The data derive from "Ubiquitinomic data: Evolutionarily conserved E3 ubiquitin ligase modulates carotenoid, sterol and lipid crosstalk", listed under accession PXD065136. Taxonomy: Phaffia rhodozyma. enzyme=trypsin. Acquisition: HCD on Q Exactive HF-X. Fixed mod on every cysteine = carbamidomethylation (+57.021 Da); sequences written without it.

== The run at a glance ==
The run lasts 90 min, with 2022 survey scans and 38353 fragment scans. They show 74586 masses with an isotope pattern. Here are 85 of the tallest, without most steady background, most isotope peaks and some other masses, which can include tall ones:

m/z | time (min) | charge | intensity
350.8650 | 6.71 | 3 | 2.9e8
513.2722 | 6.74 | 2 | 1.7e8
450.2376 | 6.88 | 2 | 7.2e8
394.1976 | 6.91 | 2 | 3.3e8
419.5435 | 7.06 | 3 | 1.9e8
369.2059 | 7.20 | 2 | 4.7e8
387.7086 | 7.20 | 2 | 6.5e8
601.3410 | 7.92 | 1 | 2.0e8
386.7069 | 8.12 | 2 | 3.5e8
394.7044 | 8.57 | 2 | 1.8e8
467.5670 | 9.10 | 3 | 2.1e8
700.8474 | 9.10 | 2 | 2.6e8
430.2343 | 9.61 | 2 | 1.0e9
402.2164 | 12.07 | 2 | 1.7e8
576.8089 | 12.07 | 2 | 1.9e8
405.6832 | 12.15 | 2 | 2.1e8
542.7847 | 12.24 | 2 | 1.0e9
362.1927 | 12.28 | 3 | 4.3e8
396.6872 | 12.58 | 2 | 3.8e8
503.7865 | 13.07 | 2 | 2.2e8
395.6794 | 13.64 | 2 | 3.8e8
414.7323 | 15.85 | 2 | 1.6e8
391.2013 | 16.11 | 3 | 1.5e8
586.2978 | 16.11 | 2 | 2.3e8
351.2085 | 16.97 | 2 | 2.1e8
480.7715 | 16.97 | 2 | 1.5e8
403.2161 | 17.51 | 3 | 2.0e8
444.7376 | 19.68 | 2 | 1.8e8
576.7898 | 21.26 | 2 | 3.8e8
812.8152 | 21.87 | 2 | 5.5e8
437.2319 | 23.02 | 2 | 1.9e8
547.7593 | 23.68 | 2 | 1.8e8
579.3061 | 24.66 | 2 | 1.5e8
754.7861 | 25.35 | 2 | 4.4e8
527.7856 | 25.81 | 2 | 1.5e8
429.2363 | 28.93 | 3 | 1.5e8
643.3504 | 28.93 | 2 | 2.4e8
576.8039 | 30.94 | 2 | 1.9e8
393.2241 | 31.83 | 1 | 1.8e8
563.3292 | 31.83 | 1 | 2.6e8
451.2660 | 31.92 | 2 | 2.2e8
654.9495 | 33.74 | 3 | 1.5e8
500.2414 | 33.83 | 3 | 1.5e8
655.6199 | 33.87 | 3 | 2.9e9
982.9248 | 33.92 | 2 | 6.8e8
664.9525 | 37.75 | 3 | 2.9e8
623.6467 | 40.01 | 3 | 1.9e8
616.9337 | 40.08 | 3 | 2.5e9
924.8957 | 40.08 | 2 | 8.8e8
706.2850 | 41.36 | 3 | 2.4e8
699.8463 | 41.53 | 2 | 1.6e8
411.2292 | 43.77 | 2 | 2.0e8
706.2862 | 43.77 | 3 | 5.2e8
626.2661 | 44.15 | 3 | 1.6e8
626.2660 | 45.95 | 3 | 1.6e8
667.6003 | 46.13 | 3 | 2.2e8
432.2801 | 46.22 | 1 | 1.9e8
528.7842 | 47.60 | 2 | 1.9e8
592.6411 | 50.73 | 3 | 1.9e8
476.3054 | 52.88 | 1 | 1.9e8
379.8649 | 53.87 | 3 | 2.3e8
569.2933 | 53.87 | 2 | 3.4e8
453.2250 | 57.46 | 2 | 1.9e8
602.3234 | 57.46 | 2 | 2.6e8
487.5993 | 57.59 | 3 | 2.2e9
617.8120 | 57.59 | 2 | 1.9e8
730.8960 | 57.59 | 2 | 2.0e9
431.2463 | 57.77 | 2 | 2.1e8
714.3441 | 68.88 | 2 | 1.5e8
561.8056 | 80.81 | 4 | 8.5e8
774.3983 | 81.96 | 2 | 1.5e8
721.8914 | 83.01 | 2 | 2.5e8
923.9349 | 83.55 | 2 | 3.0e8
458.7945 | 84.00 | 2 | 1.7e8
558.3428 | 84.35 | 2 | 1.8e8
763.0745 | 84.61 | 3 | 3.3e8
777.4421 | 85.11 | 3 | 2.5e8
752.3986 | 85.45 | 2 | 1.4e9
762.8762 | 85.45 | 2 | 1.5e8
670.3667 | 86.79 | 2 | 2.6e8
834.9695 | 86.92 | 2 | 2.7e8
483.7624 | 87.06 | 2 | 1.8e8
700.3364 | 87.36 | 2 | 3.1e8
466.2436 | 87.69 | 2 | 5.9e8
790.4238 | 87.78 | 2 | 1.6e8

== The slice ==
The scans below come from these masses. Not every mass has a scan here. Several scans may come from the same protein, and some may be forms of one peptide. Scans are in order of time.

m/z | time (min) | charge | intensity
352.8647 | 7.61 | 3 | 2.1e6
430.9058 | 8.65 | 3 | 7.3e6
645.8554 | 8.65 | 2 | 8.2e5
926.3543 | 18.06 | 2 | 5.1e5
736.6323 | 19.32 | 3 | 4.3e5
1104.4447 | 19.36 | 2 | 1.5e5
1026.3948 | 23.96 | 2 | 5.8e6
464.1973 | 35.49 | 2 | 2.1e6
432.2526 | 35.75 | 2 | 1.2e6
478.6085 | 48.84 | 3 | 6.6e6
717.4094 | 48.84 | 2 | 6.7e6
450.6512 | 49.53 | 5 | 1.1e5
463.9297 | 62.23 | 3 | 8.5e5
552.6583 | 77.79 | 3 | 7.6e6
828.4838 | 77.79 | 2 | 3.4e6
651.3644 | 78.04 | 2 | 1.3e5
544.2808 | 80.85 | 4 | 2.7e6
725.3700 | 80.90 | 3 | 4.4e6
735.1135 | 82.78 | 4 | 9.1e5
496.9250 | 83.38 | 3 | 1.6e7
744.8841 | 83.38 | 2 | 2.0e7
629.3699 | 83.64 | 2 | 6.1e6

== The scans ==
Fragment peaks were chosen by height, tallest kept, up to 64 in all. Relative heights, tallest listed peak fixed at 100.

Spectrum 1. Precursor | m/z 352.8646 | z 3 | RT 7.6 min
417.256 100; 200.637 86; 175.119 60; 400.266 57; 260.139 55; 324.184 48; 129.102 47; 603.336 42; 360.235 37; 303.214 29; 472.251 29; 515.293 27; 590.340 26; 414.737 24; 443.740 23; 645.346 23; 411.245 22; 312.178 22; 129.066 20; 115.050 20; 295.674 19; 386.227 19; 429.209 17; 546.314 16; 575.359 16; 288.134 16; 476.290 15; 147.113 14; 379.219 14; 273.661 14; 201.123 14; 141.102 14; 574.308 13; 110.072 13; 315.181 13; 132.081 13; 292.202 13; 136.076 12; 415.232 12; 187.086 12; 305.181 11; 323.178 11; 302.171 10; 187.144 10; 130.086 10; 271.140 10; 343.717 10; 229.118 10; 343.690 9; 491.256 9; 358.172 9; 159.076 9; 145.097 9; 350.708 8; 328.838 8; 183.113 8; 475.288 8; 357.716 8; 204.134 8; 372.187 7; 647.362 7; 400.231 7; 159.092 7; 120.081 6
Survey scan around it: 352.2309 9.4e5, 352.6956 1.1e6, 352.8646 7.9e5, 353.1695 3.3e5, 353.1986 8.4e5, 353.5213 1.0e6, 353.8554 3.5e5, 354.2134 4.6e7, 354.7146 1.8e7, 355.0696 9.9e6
Possible sequences:
- LDAK[+114.0429]DPKR - 99%
From: 40s ribosomal protein s9 (A0A0F7SN08, Phaffia rhodozyma)
Labelled peaks: {"y1": 175.119, "y3^2": 200.637, "a2": 201.123, "b2": 229.118, "y2": 303.214, "y5^2": 379.219, "y3": 400.266, "y6^2": 414.737, "int(DAK[+114.0429])": 429.209, "y7^2": 472.251, "y4": 515.293}

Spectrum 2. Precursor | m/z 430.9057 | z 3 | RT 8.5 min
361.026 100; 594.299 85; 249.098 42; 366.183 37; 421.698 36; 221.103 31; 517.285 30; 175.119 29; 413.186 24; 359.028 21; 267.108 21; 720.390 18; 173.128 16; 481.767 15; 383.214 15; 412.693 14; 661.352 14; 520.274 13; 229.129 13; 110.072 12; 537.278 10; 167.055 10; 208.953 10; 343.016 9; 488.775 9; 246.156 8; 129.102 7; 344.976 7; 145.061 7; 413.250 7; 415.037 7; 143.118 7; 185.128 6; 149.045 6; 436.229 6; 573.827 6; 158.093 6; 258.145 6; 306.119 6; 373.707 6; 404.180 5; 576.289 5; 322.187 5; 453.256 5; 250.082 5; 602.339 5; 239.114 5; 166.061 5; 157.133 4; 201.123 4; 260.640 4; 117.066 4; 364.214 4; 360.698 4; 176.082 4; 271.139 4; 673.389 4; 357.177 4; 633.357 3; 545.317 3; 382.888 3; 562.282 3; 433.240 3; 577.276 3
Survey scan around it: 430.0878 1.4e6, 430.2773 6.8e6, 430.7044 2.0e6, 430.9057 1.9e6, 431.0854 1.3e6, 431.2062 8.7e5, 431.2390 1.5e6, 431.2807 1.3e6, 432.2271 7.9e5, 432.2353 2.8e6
Possible sequences:
- SGLAK[+114.0429]SIHHAR - 99%
From: 40s ribosomal protein s9 (A0A0F7SN08, Phaffia rhodozyma)
Labelled peaks: {"imm(H)": 110.072, "a2": 117.066, "b2": 145.061, "y1-17": 158.093, "y1": 175.119, "y2-17": 229.129, "y2": 246.156, "b3": 258.145, "y4^2": 260.640, "y6^2": 360.698, "y9^3": 382.888, "y3": 383.214, "y7^2": 481.767, "y8^2": 517.285, "y4": 520.274, "y9^2": 573.827, "y10^2": 602.339, "y5": 633.357, "y6": 720.390}

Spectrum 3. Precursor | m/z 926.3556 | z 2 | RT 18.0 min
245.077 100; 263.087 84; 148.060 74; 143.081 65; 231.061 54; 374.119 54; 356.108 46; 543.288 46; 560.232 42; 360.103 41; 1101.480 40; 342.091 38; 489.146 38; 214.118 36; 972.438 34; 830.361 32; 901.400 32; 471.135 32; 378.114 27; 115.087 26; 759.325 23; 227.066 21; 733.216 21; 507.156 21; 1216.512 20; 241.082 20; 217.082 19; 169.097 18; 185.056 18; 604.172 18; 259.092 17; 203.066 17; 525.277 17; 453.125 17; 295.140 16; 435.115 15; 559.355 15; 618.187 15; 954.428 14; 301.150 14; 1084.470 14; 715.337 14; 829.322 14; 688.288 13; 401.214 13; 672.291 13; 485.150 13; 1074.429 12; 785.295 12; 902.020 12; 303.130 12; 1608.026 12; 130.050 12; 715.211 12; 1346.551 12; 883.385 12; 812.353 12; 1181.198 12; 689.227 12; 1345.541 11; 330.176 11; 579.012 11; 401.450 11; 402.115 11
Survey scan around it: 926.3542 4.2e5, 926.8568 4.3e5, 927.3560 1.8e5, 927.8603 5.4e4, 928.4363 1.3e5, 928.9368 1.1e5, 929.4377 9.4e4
Possible sequences:
- AAASK[+114.0429]GDDAAEDEEDDE - 99%
From: 40s ribosomal protein s9 (A0A0F7SN08, Phaffia rhodozyma)
Labelled peaks: {"a2": 115.087, "y1-18": 130.050, "b2": 143.081, "y1": 148.060, "int(DD-28)": 203.066, "b3": 214.118, "int(DD)": 231.061, "int(EE-18)": 241.082, "y2-18": 245.077, "int(EE)": 259.092, "y2": 263.087, "b4": 301.150, "int(SK[+114.0429])": 330.176, "int(EDE-18)": 356.108, "y3-18": 360.103, "int(EDE)": 374.119, "y3": 378.114, "int(ASK[+114.0429])": 401.214, "y4-18": 489.146, "y4": 507.156, "b5-18": 525.277, "b5": 543.288, "y5-18": 618.187, "b7": 715.337, "y6-18": 733.216, "b8-18": 812.353, "b8": 830.361, "b9-18": 883.385, "b9": 901.400, "b10-18": 954.428, "b10": 972.438, "b11": 1101.480, "b12": 1216.512, "b13": 1345.541, "b13 M+1": 1346.551}

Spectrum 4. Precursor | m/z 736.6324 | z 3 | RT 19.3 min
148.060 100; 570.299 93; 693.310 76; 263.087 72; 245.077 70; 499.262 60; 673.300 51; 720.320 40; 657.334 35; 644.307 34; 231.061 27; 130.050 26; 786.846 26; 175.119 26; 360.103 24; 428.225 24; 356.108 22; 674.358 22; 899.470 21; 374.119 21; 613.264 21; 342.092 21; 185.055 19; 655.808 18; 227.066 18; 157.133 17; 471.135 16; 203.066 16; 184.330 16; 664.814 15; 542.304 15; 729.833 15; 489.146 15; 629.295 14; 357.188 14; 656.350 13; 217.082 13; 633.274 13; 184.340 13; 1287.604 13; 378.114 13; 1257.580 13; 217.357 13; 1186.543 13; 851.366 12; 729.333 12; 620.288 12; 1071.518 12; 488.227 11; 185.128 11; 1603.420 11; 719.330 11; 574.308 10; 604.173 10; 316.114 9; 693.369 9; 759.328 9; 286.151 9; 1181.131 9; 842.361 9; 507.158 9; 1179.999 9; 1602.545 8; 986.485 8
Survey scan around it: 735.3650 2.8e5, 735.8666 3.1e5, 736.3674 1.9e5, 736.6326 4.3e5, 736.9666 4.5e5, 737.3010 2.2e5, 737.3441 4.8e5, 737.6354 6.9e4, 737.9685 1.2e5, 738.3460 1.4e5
Against scan 3, the neutral mass is about 356.18 Da heavier. Shared peaks include that scan's y1, y2, y3 and y4. Moved by the same mass: that scan's b2 to 499.262 (b5 here), b3 to 570.299 (b6 here), b4 to 657.334 (b7 here), b5 to 899.470 (b8 here), b7 to 1071.518 (b10 here).
Possible sequences:
- REAAAASK[+114.0429]GDDAAEDEEDDE - 99%
From: 40s ribosomal protein s9 (A0A0F7SN08, Phaffia rhodozyma)
Labelled peaks: {"y1-18": 130.050, "y1": 148.060, "int(DD-28)": 203.066, "int(DD)": 231.061, "y2-18": 245.077, "y2": 263.087, "b2": 286.151, "int(AED)": 316.114, "int(EDE-18)": 356.108, "b3": 357.188, "y3-18": 360.103, "int(EDE)": 374.119, "y3": 378.114, "b4": 428.225, "y4-18": 489.146, "b5": 499.262, "y4": 507.158, "a6": 542.304, "b6": 570.299, "b12-18^2": 620.288, "b12^2": 629.295, "b13-18^2": 655.808, "b7": 657.334, "b13^2": 664.814, "b14^2": 729.333, "b14^2 M+1": 729.833, "b15^2": 786.846, "b16-18^2": 842.361, "b16^2": 851.366, "b8": 899.470, "b10": 1071.518, "b11": 1186.543, "b12": 1257.580}

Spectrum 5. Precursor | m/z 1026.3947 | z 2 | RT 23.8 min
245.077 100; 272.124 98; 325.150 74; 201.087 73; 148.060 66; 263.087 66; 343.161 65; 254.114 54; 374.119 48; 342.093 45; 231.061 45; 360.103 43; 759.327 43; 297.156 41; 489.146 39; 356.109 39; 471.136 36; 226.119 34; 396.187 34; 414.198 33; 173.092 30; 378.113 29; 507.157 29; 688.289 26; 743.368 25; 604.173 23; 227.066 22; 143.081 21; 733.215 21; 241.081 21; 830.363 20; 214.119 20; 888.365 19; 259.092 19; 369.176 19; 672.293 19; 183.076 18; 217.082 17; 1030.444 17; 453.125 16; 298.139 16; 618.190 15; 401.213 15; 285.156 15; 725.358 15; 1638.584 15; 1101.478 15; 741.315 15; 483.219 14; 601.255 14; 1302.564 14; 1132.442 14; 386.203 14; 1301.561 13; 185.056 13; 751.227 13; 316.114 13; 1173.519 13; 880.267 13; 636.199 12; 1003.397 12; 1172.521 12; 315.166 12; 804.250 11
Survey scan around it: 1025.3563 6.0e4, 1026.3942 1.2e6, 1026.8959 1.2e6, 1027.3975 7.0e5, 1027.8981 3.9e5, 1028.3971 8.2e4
Compared with scan 4, this peptide measures about 156.10 Da lighter. Shared peaks include that scan's y1, y2, y3 and y4. Shifted by that mass: scan 4's b3 to 201.087 (b2 here), b4 to 272.124 (b3 here), b5 to 343.161 (b4 here), b6 to 414.198 (b5 here), b8 to 743.368 (b7 here).
Possible sequences:
- EAAAASK[+114.0429]GDDAAEDEEDDE - 99%
From: 40s ribosomal protein s9 (A0A0F7SN08, Phaffia rhodozyma)
Labelled peaks: {"int(AA)": 143.081, "y1": 148.060, "a2": 173.092, "b2-18": 183.076, "b2": 201.087, "int(AAA)": 214.119, "int(DD)": 231.061, "int(EE-18)": 241.081, "y2-18": 245.077, "b3-18": 254.114, "int(EE)": 259.092, "y2": 263.087, "b3": 272.124, "int(AAAA)": 285.156, "a4": 315.166, "int(AED)": 316.114, "b4-18": 325.150, "b4": 343.161, "int(EDE-18)": 356.109, "y3-18": 360.103, "int(EDE)": 374.119, "y3": 378.113, "a5": 386.203, "b5-18": 396.187, "int(ASK[+114.0429])": 401.213, "b5": 414.198, "b6-18": 483.219, "y4-18": 489.146, "y4": 507.157, "y5-18": 618.190, "y5": 636.199, "b7-18": 725.358, "y6-18": 733.215, "b7": 743.368, "y6": 751.227, "y7": 880.267, "b10": 1030.444, "b11": 1101.478, "b12": 1172.521, "b12 M+1": 1173.519, "b13": 1301.561, "b13 M+1": 1302.564, "y14": 1638.584}

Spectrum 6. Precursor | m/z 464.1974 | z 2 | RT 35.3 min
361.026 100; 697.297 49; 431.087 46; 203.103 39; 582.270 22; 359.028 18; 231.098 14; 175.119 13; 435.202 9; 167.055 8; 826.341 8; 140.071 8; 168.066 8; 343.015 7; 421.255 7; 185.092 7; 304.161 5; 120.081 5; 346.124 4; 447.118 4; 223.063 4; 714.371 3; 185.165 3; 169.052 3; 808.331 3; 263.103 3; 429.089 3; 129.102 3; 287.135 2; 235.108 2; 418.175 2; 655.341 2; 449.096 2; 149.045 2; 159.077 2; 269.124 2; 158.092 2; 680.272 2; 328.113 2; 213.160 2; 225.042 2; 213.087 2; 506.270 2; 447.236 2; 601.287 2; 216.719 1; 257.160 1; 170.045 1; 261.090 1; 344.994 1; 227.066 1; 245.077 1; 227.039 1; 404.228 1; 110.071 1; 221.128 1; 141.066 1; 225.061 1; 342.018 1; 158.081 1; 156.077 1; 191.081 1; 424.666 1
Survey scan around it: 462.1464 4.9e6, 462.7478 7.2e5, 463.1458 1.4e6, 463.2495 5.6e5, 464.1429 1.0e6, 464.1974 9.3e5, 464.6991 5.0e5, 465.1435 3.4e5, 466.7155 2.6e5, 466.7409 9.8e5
Possible sequences:
- TEDFMER - 99%
From: 40s ribosomal protein s9 (A0A0F7SN08, Phaffia rhodozyma)
Labelled peaks: {"imm(F)": 120.081, "y1-17": 158.092, "y1": 175.119, "a2": 203.103, "b2-18": 213.087, "b2": 231.098, "y2-17": 287.135, "y2": 304.161, "b3-18": 328.113, "b3": 346.124, "y3-17": 418.175, "y3": 435.202, "y4": 582.270, "y5-17": 680.272, "y5": 697.297, "y6-18": 808.331, "y6": 826.341}

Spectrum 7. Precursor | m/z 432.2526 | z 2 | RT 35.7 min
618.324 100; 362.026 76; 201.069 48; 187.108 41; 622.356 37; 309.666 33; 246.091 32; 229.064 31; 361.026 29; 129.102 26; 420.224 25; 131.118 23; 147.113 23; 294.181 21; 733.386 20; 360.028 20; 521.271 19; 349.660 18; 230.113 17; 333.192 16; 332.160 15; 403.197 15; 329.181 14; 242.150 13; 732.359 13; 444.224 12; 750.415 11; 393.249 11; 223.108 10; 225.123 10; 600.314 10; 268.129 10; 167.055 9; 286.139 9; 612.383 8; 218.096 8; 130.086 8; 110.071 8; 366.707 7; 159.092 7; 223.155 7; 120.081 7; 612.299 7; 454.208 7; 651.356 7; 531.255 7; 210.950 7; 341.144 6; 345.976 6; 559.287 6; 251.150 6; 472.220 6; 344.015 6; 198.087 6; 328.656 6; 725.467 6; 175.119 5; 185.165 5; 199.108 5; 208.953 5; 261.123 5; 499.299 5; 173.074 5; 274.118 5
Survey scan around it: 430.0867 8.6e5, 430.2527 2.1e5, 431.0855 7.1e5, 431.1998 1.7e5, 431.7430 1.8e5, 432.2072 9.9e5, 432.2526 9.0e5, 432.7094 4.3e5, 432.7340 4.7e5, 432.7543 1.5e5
Possible sequences:
- LQTQVFK - 98%
From: 40s ribosomal protein s9 (A0A0F7SN08, Phaffia rhodozyma)
Labelled peaks: {"imm(F)": 120.081, "y1-18": 129.102, "y1-17": 130.086, "y1": 147.113, "b2-17": 225.123, "b2": 242.150, "y2": 294.181, "y6-18^2": 366.707, "y3": 393.249, "y5": 622.356, "y6-17": 733.386, "y6": 750.415}

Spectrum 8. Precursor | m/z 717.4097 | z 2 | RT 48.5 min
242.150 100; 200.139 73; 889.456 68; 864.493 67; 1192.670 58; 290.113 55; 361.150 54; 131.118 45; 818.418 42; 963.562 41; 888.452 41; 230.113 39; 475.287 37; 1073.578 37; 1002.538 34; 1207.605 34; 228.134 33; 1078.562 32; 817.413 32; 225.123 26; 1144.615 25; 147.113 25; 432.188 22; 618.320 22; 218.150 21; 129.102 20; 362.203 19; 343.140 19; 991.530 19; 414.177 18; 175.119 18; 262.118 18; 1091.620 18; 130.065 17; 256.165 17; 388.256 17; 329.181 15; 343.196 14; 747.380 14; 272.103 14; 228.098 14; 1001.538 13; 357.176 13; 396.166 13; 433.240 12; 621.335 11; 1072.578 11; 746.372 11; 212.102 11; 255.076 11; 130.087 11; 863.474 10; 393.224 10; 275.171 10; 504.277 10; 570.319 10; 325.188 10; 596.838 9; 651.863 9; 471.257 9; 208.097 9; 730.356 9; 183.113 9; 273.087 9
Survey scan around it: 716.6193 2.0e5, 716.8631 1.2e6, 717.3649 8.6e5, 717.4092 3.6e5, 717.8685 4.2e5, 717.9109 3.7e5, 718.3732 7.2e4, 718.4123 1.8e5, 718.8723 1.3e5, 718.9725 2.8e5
Against scan 7, this peptide measures about 570.31 Da heavier. Recurring here: scan 7's b2 and y1. Shifted by that mass: that scan's y2 to 864.493 (y7 here), y3 to 963.562 (y8 here), y5 to 1192.670 (y10 here).
Possible sequences:
- LQTQVFK[+114.0429]SGLAK - 99%
From: 40s ribosomal protein s9 (A0A0F7SN08, Phaffia rhodozyma)
Labelled peaks: {"y1-18": 129.102, "y1-17": 130.087, "y1": 147.113, "y2-18": 200.139, "y2": 218.150, "b2-17": 225.123, "b2": 242.150, "b3-18": 325.188, "int(TQV)": 329.181, "b3": 343.196, "y4": 388.256, "b4": 471.257, "y5": 475.287, "b5": 570.319, "y10^2": 596.838, "y11-18^2": 651.863, "y7": 864.493, "y8": 963.562, "y9": 1091.620, "y10": 1192.670}

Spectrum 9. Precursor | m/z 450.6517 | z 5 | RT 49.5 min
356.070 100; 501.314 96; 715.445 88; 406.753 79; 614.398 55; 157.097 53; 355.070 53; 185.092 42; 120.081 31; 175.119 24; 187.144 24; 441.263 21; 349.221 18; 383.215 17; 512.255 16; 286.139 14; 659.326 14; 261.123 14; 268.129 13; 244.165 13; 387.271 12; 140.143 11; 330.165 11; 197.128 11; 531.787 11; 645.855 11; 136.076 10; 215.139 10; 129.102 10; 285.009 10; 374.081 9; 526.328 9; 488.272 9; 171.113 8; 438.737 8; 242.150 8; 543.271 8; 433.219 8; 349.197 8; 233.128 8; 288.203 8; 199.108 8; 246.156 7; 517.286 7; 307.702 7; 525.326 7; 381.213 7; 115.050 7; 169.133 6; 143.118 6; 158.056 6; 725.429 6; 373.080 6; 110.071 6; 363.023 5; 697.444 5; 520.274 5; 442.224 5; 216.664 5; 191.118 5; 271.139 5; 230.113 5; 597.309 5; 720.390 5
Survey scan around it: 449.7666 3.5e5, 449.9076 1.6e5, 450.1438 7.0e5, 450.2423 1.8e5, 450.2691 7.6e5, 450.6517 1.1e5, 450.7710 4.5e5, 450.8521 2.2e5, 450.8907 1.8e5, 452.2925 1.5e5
Possible sequences:
- LQTQVFK[+114.0429]SGLAK[+114.0429]SIHHAR - 35%
From: 40s ribosomal protein s9 (A0A0F7SN08, Phaffia rhodozyma), if the peptide is right
Labelled peaks: {"imm(H)": 110.071, "imm(F)": 120.081, "y1": 175.119, "b2": 242.150, "y2": 246.156, "y3": 383.215, "y8^2": 517.286, "y4": 520.274, "y11^2": 645.855, "y6": 720.390}

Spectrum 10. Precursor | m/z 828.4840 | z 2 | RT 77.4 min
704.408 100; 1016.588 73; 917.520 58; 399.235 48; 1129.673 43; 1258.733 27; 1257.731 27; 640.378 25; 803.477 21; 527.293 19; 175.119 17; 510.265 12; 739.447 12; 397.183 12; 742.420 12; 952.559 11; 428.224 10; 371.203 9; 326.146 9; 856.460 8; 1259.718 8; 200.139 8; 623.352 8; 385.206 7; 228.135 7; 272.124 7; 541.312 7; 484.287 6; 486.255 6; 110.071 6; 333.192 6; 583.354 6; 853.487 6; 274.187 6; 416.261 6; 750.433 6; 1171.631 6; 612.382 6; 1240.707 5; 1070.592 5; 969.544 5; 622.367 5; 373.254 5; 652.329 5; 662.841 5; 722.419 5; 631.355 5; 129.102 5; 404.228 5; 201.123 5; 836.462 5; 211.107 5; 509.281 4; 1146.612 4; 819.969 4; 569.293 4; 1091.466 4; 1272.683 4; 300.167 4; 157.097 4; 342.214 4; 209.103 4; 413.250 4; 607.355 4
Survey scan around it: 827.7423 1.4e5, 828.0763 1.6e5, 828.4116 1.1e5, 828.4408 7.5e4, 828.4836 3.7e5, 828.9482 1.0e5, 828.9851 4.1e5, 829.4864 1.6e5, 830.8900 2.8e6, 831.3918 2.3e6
Possible sequences:
- VGK[+114.0429]QIVNVPSFVVR - 99%
From: 40s ribosomal protein s9 (A0A0F7SN08, Phaffia rhodozyma)
Labelled peaks: {"a2": 129.102, "b2": 157.097, "y1": 175.119, "y2": 274.187, "int(GK[+114.0429])": 300.167, "int(K[+114.0429]Q)": 371.203, "y3": 373.254, "b3": 399.235, "int(GK[+114.0429]Q)": 428.224, "int(K[+114.0429]QI)": 484.287, "b4-18": 509.281, "b4-17": 510.265, "b4": 527.293, "int(GK[+114.0429]QI)": 541.312, "int(K[+114.0429]QIV)": 583.354, "y5": 607.355, "a5": 612.382, "b5-18": 622.367, "b5-17": 623.352, "b5": 640.378, "y6": 704.408, "b6-17": 722.419, "b6": 739.447, "y12^2": 750.433, "y7": 803.477, "parent-17^2": 819.969, "b7-17": 836.462, "b7": 853.487, "y8": 917.520, "b8": 952.559, "y9": 1016.588, "y10": 1129.673, "y11-17": 1240.707, "y11": 1257.731, "y11 M+1": 1258.733}

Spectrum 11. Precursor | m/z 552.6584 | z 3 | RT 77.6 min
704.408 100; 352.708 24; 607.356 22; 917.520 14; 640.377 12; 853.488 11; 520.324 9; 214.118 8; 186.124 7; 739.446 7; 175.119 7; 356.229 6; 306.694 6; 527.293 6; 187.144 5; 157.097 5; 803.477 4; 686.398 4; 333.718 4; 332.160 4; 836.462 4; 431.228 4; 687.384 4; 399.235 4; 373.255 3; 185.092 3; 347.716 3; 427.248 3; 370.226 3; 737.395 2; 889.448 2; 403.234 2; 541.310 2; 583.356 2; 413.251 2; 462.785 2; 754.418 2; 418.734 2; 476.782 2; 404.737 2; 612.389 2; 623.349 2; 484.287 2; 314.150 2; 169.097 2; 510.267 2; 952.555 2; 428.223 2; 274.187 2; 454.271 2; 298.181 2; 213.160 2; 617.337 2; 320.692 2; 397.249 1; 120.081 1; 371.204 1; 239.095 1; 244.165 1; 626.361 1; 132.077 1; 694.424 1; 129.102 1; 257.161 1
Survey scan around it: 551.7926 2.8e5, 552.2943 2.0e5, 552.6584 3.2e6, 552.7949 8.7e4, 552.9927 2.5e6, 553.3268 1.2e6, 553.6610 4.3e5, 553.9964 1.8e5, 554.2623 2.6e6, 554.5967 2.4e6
The same neutral mass as scan 10, at another charge and at about the same time. Shared peaks include that scan's b8, y1, y2, y3, y5, y6, y7 and y8.
Possible sequences:
- VGK[+114.0429]QIVNVPSFVVR - 99%
From: 40s ribosomal protein s9 (A0A0F7SN08, Phaffia rhodozyma)
Labelled peaks: {"imm(F)": 120.081, "a2": 129.102, "b2": 157.097, "y1": 175.119, "int(PS)": 185.092, "int(VN-28)": 186.124, "int(IV)": 213.160, "int(VN)": 214.118, "y2-17": 257.161, "y2": 274.187, "int(PSF-18)": 314.150, "b5^2": 320.692, "int(PSF)": 332.160, "y6^2": 352.708, "y3-17": 356.229, "b6^2": 370.226, "int(K[+114.0429]Q)": 371.204, "y3": 373.255, "b3": 399.235, "b7-17^2": 418.734, "b7^2": 427.248, "int(GK[+114.0429]Q)": 428.223, "int(VPSF)": 431.228, "b8^2": 476.782, "int(K[+114.0429]QI)": 484.287, "b4-17": 510.267, "y4": 520.324, "b4": 527.293, "int(GK[+114.0429]QI)": 541.310, "int(K[+114.0429]QIV)": 583.356, "y5": 607.356, "b5-17": 623.349, "b5": 640.377, "y6-18": 686.398, "y6-17": 687.384, "y6": 704.408, "b6": 739.446, "y7": 803.477, "b7-17": 836.462, "b7": 853.488, "y8": 917.520, "b8": 952.555}

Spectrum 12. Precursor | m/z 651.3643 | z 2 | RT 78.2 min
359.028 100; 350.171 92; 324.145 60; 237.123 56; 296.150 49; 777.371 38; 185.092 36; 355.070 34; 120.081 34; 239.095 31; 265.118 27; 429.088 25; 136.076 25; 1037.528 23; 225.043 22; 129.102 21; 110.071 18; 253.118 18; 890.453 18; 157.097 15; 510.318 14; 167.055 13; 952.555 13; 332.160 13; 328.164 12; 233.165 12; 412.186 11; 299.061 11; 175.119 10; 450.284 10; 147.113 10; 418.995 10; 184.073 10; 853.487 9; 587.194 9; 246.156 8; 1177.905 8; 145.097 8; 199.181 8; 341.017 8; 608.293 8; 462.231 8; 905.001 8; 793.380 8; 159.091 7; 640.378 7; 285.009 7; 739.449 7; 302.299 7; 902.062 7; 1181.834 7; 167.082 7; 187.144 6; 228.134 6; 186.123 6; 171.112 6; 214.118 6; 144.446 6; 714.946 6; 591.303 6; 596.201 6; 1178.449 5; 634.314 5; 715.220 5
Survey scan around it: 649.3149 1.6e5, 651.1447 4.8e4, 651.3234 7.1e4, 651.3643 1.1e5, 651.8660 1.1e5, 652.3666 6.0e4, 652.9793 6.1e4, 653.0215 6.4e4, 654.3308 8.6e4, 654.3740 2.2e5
Against scan 11, this peptide measures about 354.24 Da lighter. The peaks in common include that scan's b2, b5, b6, b7 and b8. Shifted by that mass: that scan's y5 to 253.118 (y2 here), y6 to 350.171 (y3 here).
Possible sequences:
- VGK[+114.0429]QIVNVPSF - 99%
From: 40s ribosomal protein s9 (A0A0F7SN08, Phaffia rhodozyma)
Labelled peaks: {"imm(F)": 120.081, "a2": 129.102, "b2": 157.097, "y2": 253.118, "y3-18": 332.160, "y3": 350.171, "b5": 640.378, "b6": 739.449, "b7": 853.487, "b8": 952.555}

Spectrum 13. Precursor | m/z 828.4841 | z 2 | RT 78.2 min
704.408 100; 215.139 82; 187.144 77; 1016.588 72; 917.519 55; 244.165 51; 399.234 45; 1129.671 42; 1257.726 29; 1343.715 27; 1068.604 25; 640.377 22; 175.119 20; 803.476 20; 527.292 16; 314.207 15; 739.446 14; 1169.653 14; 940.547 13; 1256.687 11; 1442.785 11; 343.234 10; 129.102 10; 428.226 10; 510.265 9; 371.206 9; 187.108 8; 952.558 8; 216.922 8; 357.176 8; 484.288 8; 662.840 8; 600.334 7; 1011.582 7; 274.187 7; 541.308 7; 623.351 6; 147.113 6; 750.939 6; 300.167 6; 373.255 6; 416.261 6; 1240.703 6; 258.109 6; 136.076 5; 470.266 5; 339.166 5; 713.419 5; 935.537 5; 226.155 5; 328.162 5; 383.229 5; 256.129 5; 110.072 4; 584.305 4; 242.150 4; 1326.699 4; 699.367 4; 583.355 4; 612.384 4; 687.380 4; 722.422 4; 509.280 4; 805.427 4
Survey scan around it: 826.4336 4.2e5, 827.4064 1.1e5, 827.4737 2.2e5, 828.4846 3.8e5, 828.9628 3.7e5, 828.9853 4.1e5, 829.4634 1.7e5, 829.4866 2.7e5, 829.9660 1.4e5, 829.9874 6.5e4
Same precursor as scan 10. The peaks in common include scan 10's y2, y3, y6, y7, y8, y9, y10 and y11.
Possible sequences:
- VGK[+114.0429]QIVNVPSFVVR - 99%
From: 40s ribosomal protein s9 (A0A0F7SN08, Phaffia rhodozyma)
Labelled peaks: {"a2": 129.102, "y1": 175.119, "int(QI)": 242.150, "y2": 274.187, "int(GK[+114.0429])": 300.167, "int(K[+114.0429]Q)": 371.206, "y3": 373.255, "b3": 399.234, "int(GK[+114.0429]Q)": 428.226, "int(K[+114.0429]QI)": 484.288, "b4-18": 509.280, "b4-17": 510.265, "b4": 527.292, "int(GK[+114.0429]QI)": 541.308, "int(K[+114.0429]QIV)": 583.355, "a5": 612.384, "b5-17": 623.351, "b5": 640.377, "y6-17": 687.380, "y6": 704.408, "b6-17": 722.422, "b6": 739.446, "y7": 803.476, "y8": 917.519, "b8-17": 935.537, "b8": 952.558, "y9": 1016.588, "y10": 1129.671, "y11-17": 1240.703, "y11": 1257.726}
Another precursor seems to contribute: TIVSSTGALNLQEVPK (2+), giving y1 147.113, b2 215.139, y2 244.165, b3 314.207, y3 343.234, y5 600.334, y6 713.419, y8 940.547, y9 1011.582, y10 1068.604, y11 1169.653, y12 1256.687, y13 1343.715, y14 1442.785

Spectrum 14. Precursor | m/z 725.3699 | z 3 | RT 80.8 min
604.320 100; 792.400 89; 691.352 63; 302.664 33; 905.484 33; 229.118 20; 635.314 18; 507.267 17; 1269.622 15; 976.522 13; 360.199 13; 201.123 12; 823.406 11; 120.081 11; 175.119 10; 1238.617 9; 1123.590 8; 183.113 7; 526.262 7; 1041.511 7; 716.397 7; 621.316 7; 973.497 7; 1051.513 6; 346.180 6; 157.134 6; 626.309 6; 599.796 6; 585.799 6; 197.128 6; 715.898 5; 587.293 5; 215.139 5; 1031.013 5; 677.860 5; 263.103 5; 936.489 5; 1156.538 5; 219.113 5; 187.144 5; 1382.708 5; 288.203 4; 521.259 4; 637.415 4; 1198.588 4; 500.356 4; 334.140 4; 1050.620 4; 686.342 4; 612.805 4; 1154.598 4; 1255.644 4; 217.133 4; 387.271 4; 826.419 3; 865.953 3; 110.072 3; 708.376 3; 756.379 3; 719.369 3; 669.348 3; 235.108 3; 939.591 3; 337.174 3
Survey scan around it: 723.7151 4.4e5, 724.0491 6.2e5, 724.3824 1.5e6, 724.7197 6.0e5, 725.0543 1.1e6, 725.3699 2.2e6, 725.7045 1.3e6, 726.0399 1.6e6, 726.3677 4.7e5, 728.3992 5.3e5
Possible sequences:
- LDSQK[+114.0429]HIDFALTSPFGGAR - 99%
From: 40s ribosomal protein s9 (A0A0F7SN08, Phaffia rhodozyma)
Labelled peaks: {"imm(H)": 110.072, "imm(F)": 120.081, "y1": 175.119, "int(LT-28)": 187.144, "int(LT-18)": 197.128, "a2": 201.123, "int(LT)": 215.139, "int(FA)": 219.113, "b2": 229.118, "int(DF-28)": 235.108, "int(DF)": 263.103, "y6^2": 302.664, "int(DFA)": 334.140, "y7-18^2": 337.174, "y7^2": 346.180, "y4": 360.199, "y5": 507.267, "b8^2": 526.262, "y6-17": 587.293, "b9^2": 599.796, "y6": 604.320, "b10-18^2": 626.309, "b10^2": 635.314, "b5": 686.342, "y7": 691.352, "parent-18^3": 719.369, "y8": 792.400, "b6": 823.406, "y15^2": 865.953, "y9": 905.484, "b7": 936.489, "y17^2": 973.497, "y10": 976.522, "y18^2": 1031.013, "b8": 1051.513, "y11": 1123.590, "b9": 1198.588, "y12": 1238.617, "b10": 1269.622, "b11": 1382.708}

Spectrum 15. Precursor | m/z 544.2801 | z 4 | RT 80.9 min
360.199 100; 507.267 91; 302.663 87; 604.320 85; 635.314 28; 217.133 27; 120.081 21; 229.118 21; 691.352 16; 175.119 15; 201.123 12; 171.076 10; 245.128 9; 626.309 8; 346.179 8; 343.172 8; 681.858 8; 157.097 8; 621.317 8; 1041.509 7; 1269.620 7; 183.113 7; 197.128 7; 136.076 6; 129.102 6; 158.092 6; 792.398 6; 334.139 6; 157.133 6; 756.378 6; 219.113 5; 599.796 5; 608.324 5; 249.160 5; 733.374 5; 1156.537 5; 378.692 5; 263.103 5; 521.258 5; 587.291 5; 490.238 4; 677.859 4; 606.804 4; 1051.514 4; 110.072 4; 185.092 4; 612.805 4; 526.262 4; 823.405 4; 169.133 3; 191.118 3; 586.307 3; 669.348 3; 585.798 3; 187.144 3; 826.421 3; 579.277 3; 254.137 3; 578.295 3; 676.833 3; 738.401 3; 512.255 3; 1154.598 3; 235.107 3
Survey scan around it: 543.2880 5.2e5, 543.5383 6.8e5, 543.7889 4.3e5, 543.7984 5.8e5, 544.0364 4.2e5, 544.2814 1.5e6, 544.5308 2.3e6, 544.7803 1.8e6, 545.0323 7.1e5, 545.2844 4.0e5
The same neutral mass as scan 14, at another charge and at about the same time. The peaks in common include that scan's y1, y4, y5, y6, y6^2, y7, y7^2 and y8.
Possible sequences:
- LDSQK[+114.0429]HIDFALTSPFGGAR - 99%
From: 40s ribosomal protein s9 (A0A0F7SN08, Phaffia rhodozyma)
Labelled peaks: {"imm(H)": 110.072, "imm(F)": 120.081, "int(SP-28)": 157.097, "y1-17": 158.092, "y1": 175.119, "int(SP)": 185.092, "int(FA-28)": 191.118, "a2": 201.123, "int(PF-28)": 217.133, "int(FA)": 219.113, "b2": 229.118, "int(DF-28)": 235.107, "int(PF)": 245.128, "y5^2": 254.137, "int(DF)": 263.103, "y6^2": 302.663, "int(DFA)": 334.139, "y4-17": 343.172, "y7^2": 346.179, "y4": 360.199, "y5-17": 490.238, "y5": 507.267, "b8^2": 526.262, "y6-17": 587.291, "b9^2": 599.796, "y6": 604.320, "b10-18^2": 626.309, "b10^2": 635.314, "y7": 691.352, "b12-18^2": 733.374, "y8": 792.398, "b6": 823.405, "b8": 1051.514, "b10": 1269.620}

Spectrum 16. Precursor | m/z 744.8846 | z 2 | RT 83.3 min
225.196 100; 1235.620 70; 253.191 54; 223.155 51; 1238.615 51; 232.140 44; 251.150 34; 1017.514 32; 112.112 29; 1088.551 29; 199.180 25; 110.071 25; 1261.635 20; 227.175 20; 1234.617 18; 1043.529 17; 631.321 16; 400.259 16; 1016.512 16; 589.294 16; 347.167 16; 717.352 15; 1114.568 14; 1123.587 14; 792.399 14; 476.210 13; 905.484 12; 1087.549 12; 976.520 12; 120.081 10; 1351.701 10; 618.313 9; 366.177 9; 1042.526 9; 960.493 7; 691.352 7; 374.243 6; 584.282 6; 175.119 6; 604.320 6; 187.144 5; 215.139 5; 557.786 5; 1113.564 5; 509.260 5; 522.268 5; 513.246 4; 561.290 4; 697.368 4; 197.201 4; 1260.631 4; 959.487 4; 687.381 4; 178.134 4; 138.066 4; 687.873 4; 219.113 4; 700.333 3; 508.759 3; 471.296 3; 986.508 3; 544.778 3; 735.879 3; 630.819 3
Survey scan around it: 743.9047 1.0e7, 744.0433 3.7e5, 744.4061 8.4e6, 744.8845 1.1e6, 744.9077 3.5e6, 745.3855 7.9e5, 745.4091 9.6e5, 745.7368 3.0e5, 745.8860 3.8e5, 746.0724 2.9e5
Relative to scan 14, this peptide measures about 685.33 Da lighter. Shared peaks include that scan's y1, y6, y7, y8, y9, y10, y11 and y12. Shifted by that mass: scan 14's b7 to 251.150 (b2 here), b8 to 366.177 (b3 here), b9 to 513.246 (b4 here), b10 to 584.282 (b5 here), b11 to 697.368 (b6 here).
Possible sequences:
- HIDFALTSPFGGAR - 99%
From: 40s ribosomal protein s9 (A0A0F7SN08, Phaffia rhodozyma)
Labelled peaks: {"imm(H)": 110.071, "imm(F)": 120.081, "y1": 175.119, "a2": 223.155, "b2": 251.150, "b3": 366.177, "b4": 513.246, "b5": 584.282, "y6": 604.320, "y7": 691.352, "b6": 697.368, "parent-18^2": 735.879, "y8": 792.399, "y9": 905.484, "y10-17": 959.487, "y10": 976.520, "y11": 1123.587, "y12": 1238.615, "y13": 1351.701}

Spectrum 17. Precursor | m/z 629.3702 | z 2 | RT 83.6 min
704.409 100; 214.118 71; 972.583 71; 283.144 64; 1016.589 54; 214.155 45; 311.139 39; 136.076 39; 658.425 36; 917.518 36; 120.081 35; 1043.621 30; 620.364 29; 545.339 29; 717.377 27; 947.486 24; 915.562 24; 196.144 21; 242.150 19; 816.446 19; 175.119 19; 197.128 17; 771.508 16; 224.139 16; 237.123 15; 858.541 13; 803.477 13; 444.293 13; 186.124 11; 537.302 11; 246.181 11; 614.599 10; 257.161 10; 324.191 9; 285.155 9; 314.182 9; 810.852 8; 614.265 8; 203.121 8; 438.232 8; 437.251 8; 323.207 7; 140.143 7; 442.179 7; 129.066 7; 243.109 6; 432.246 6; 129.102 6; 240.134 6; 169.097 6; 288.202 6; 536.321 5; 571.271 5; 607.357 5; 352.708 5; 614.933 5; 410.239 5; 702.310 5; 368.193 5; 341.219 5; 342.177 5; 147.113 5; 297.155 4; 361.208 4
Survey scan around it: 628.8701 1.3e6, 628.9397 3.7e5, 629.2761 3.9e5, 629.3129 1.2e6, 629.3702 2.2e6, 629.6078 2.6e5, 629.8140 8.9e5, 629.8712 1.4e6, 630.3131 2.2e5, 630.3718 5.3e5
Relative to scan 11, this peptide measures about 398.23 Da lighter. Shared peaks include scan 11's y1, y5, y6, y6^2, y7 and y8. Moved by the same mass: scan 11's b5 to 242.150 (b2 here), b6 to 341.219 (b3 here).
Possible sequences:
- QIVNVPSFVVR - 99%
From: 40s ribosomal protein s9 (A0A0F7SN08, Phaffia rhodozyma)
Labelled peaks: {"imm(F)": 120.081, "y1": 175.119, "a2": 214.155, "b2-18": 224.139, "b2": 242.150, "y2-17": 257.161, "b3-18": 323.207, "b3-17": 324.191, "b3": 341.219, "y6^2": 352.708, "int(VNVP)": 410.239, "b4-18": 437.251, "b4-17": 438.232, "b5-18": 536.321, "b5-17": 537.302, "y5": 607.357, "parent-18^2": 620.364, "y6": 704.409, "y7": 803.477, "y8": 917.518, "y9": 1016.589}

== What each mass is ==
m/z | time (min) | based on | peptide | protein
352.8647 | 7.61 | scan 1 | LDAK[+114.0429]DPKR | 40s ribosomal protein s9 (A0A0F7SN08)
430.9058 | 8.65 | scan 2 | SGLAK[+114.0429]SIHHAR | 40s ribosomal protein s9 (A0A0F7SN08)
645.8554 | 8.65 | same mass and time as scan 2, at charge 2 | SGLAK[+114.0429]SIHHAR | 40s ribosomal protein s9 (A0A0F7SN08)
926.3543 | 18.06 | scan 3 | AAASK[+114.0429]GDDAAEDEEDDE | 40s ribosomal protein s9 (A0A0F7SN08)
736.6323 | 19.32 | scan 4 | REAAAASK[+114.0429]GDDAAEDEEDDE | 40s ribosomal protein s9 (A0A0F7SN08)
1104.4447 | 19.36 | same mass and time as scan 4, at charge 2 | REAAAASK[+114.0429]GDDAAEDEEDDE | 40s ribosomal protein s9 (A0A0F7SN08)
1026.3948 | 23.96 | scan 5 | EAAAASK[+114.0429]GDDAAEDEEDDE | 40s ribosomal protein s9 (A0A0F7SN08)
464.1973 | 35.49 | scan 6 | TEDFMER | 40s ribosomal protein s9 (A0A0F7SN08)
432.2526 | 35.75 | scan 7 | LQTQVFK | 40s ribosomal protein s9 (A0A0F7SN08)
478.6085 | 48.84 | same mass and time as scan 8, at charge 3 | LQTQVFK[+114.0429]SGLAK | 40s ribosomal protein s9 (A0A0F7SN08)
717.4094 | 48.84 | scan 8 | LQTQVFK[+114.0429]SGLAK | 40s ribosomal protein s9 (A0A0F7SN08)
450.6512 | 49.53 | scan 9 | LQTQVFK[+114.0429]SGLAK[+114.0429]SIHHAR (only a guess) | 40s ribosomal protein s9 (A0A0F7SN08), if the peptide is right
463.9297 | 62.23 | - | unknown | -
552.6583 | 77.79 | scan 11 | VGK[+114.0429]QIVNVPSFVVR | 40s ribosomal protein s9 (A0A0F7SN08)
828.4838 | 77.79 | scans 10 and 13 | VGK[+114.0429]QIVNVPSFVVR | 40s ribosomal protein s9 (A0A0F7SN08)
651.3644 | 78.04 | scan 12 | VGK[+114.0429]QIVNVPSF | 40s ribosomal protein s9 (A0A0F7SN08)
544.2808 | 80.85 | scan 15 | LDSQK[+114.0429]HIDFALTSPFGGAR | 40s ribosomal protein s9 (A0A0F7SN08)
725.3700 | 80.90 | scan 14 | LDSQK[+114.0429]HIDFALTSPFGGAR | 40s ribosomal protein s9 (A0A0F7SN08)
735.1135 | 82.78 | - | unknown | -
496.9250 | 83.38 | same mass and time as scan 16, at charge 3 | HIDFALTSPFGGAR | 40s ribosomal protein s9 (A0A0F7SN08)
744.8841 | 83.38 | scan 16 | HIDFALTSPFGGAR | 40s ribosomal protein s9 (A0A0F7SN08)
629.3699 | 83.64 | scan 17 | QIVNVPSFVVR | 40s ribosomal protein s9 (A0A0F7SN08)

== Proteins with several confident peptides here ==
- Scans 1, 2, 3, 4, 5, 6, 7, 8, 10, 11, 12, 13, 14, 15, 16 and 17: 13 peptides of 40s ribosomal protein s9 (A0A0F7SN08, Phaffia rhodozyma). These scans cover residues 62-69, 101-107, 109-126, 136-168 and 176-195 of its 195 residues. Scan 9 may belong here too.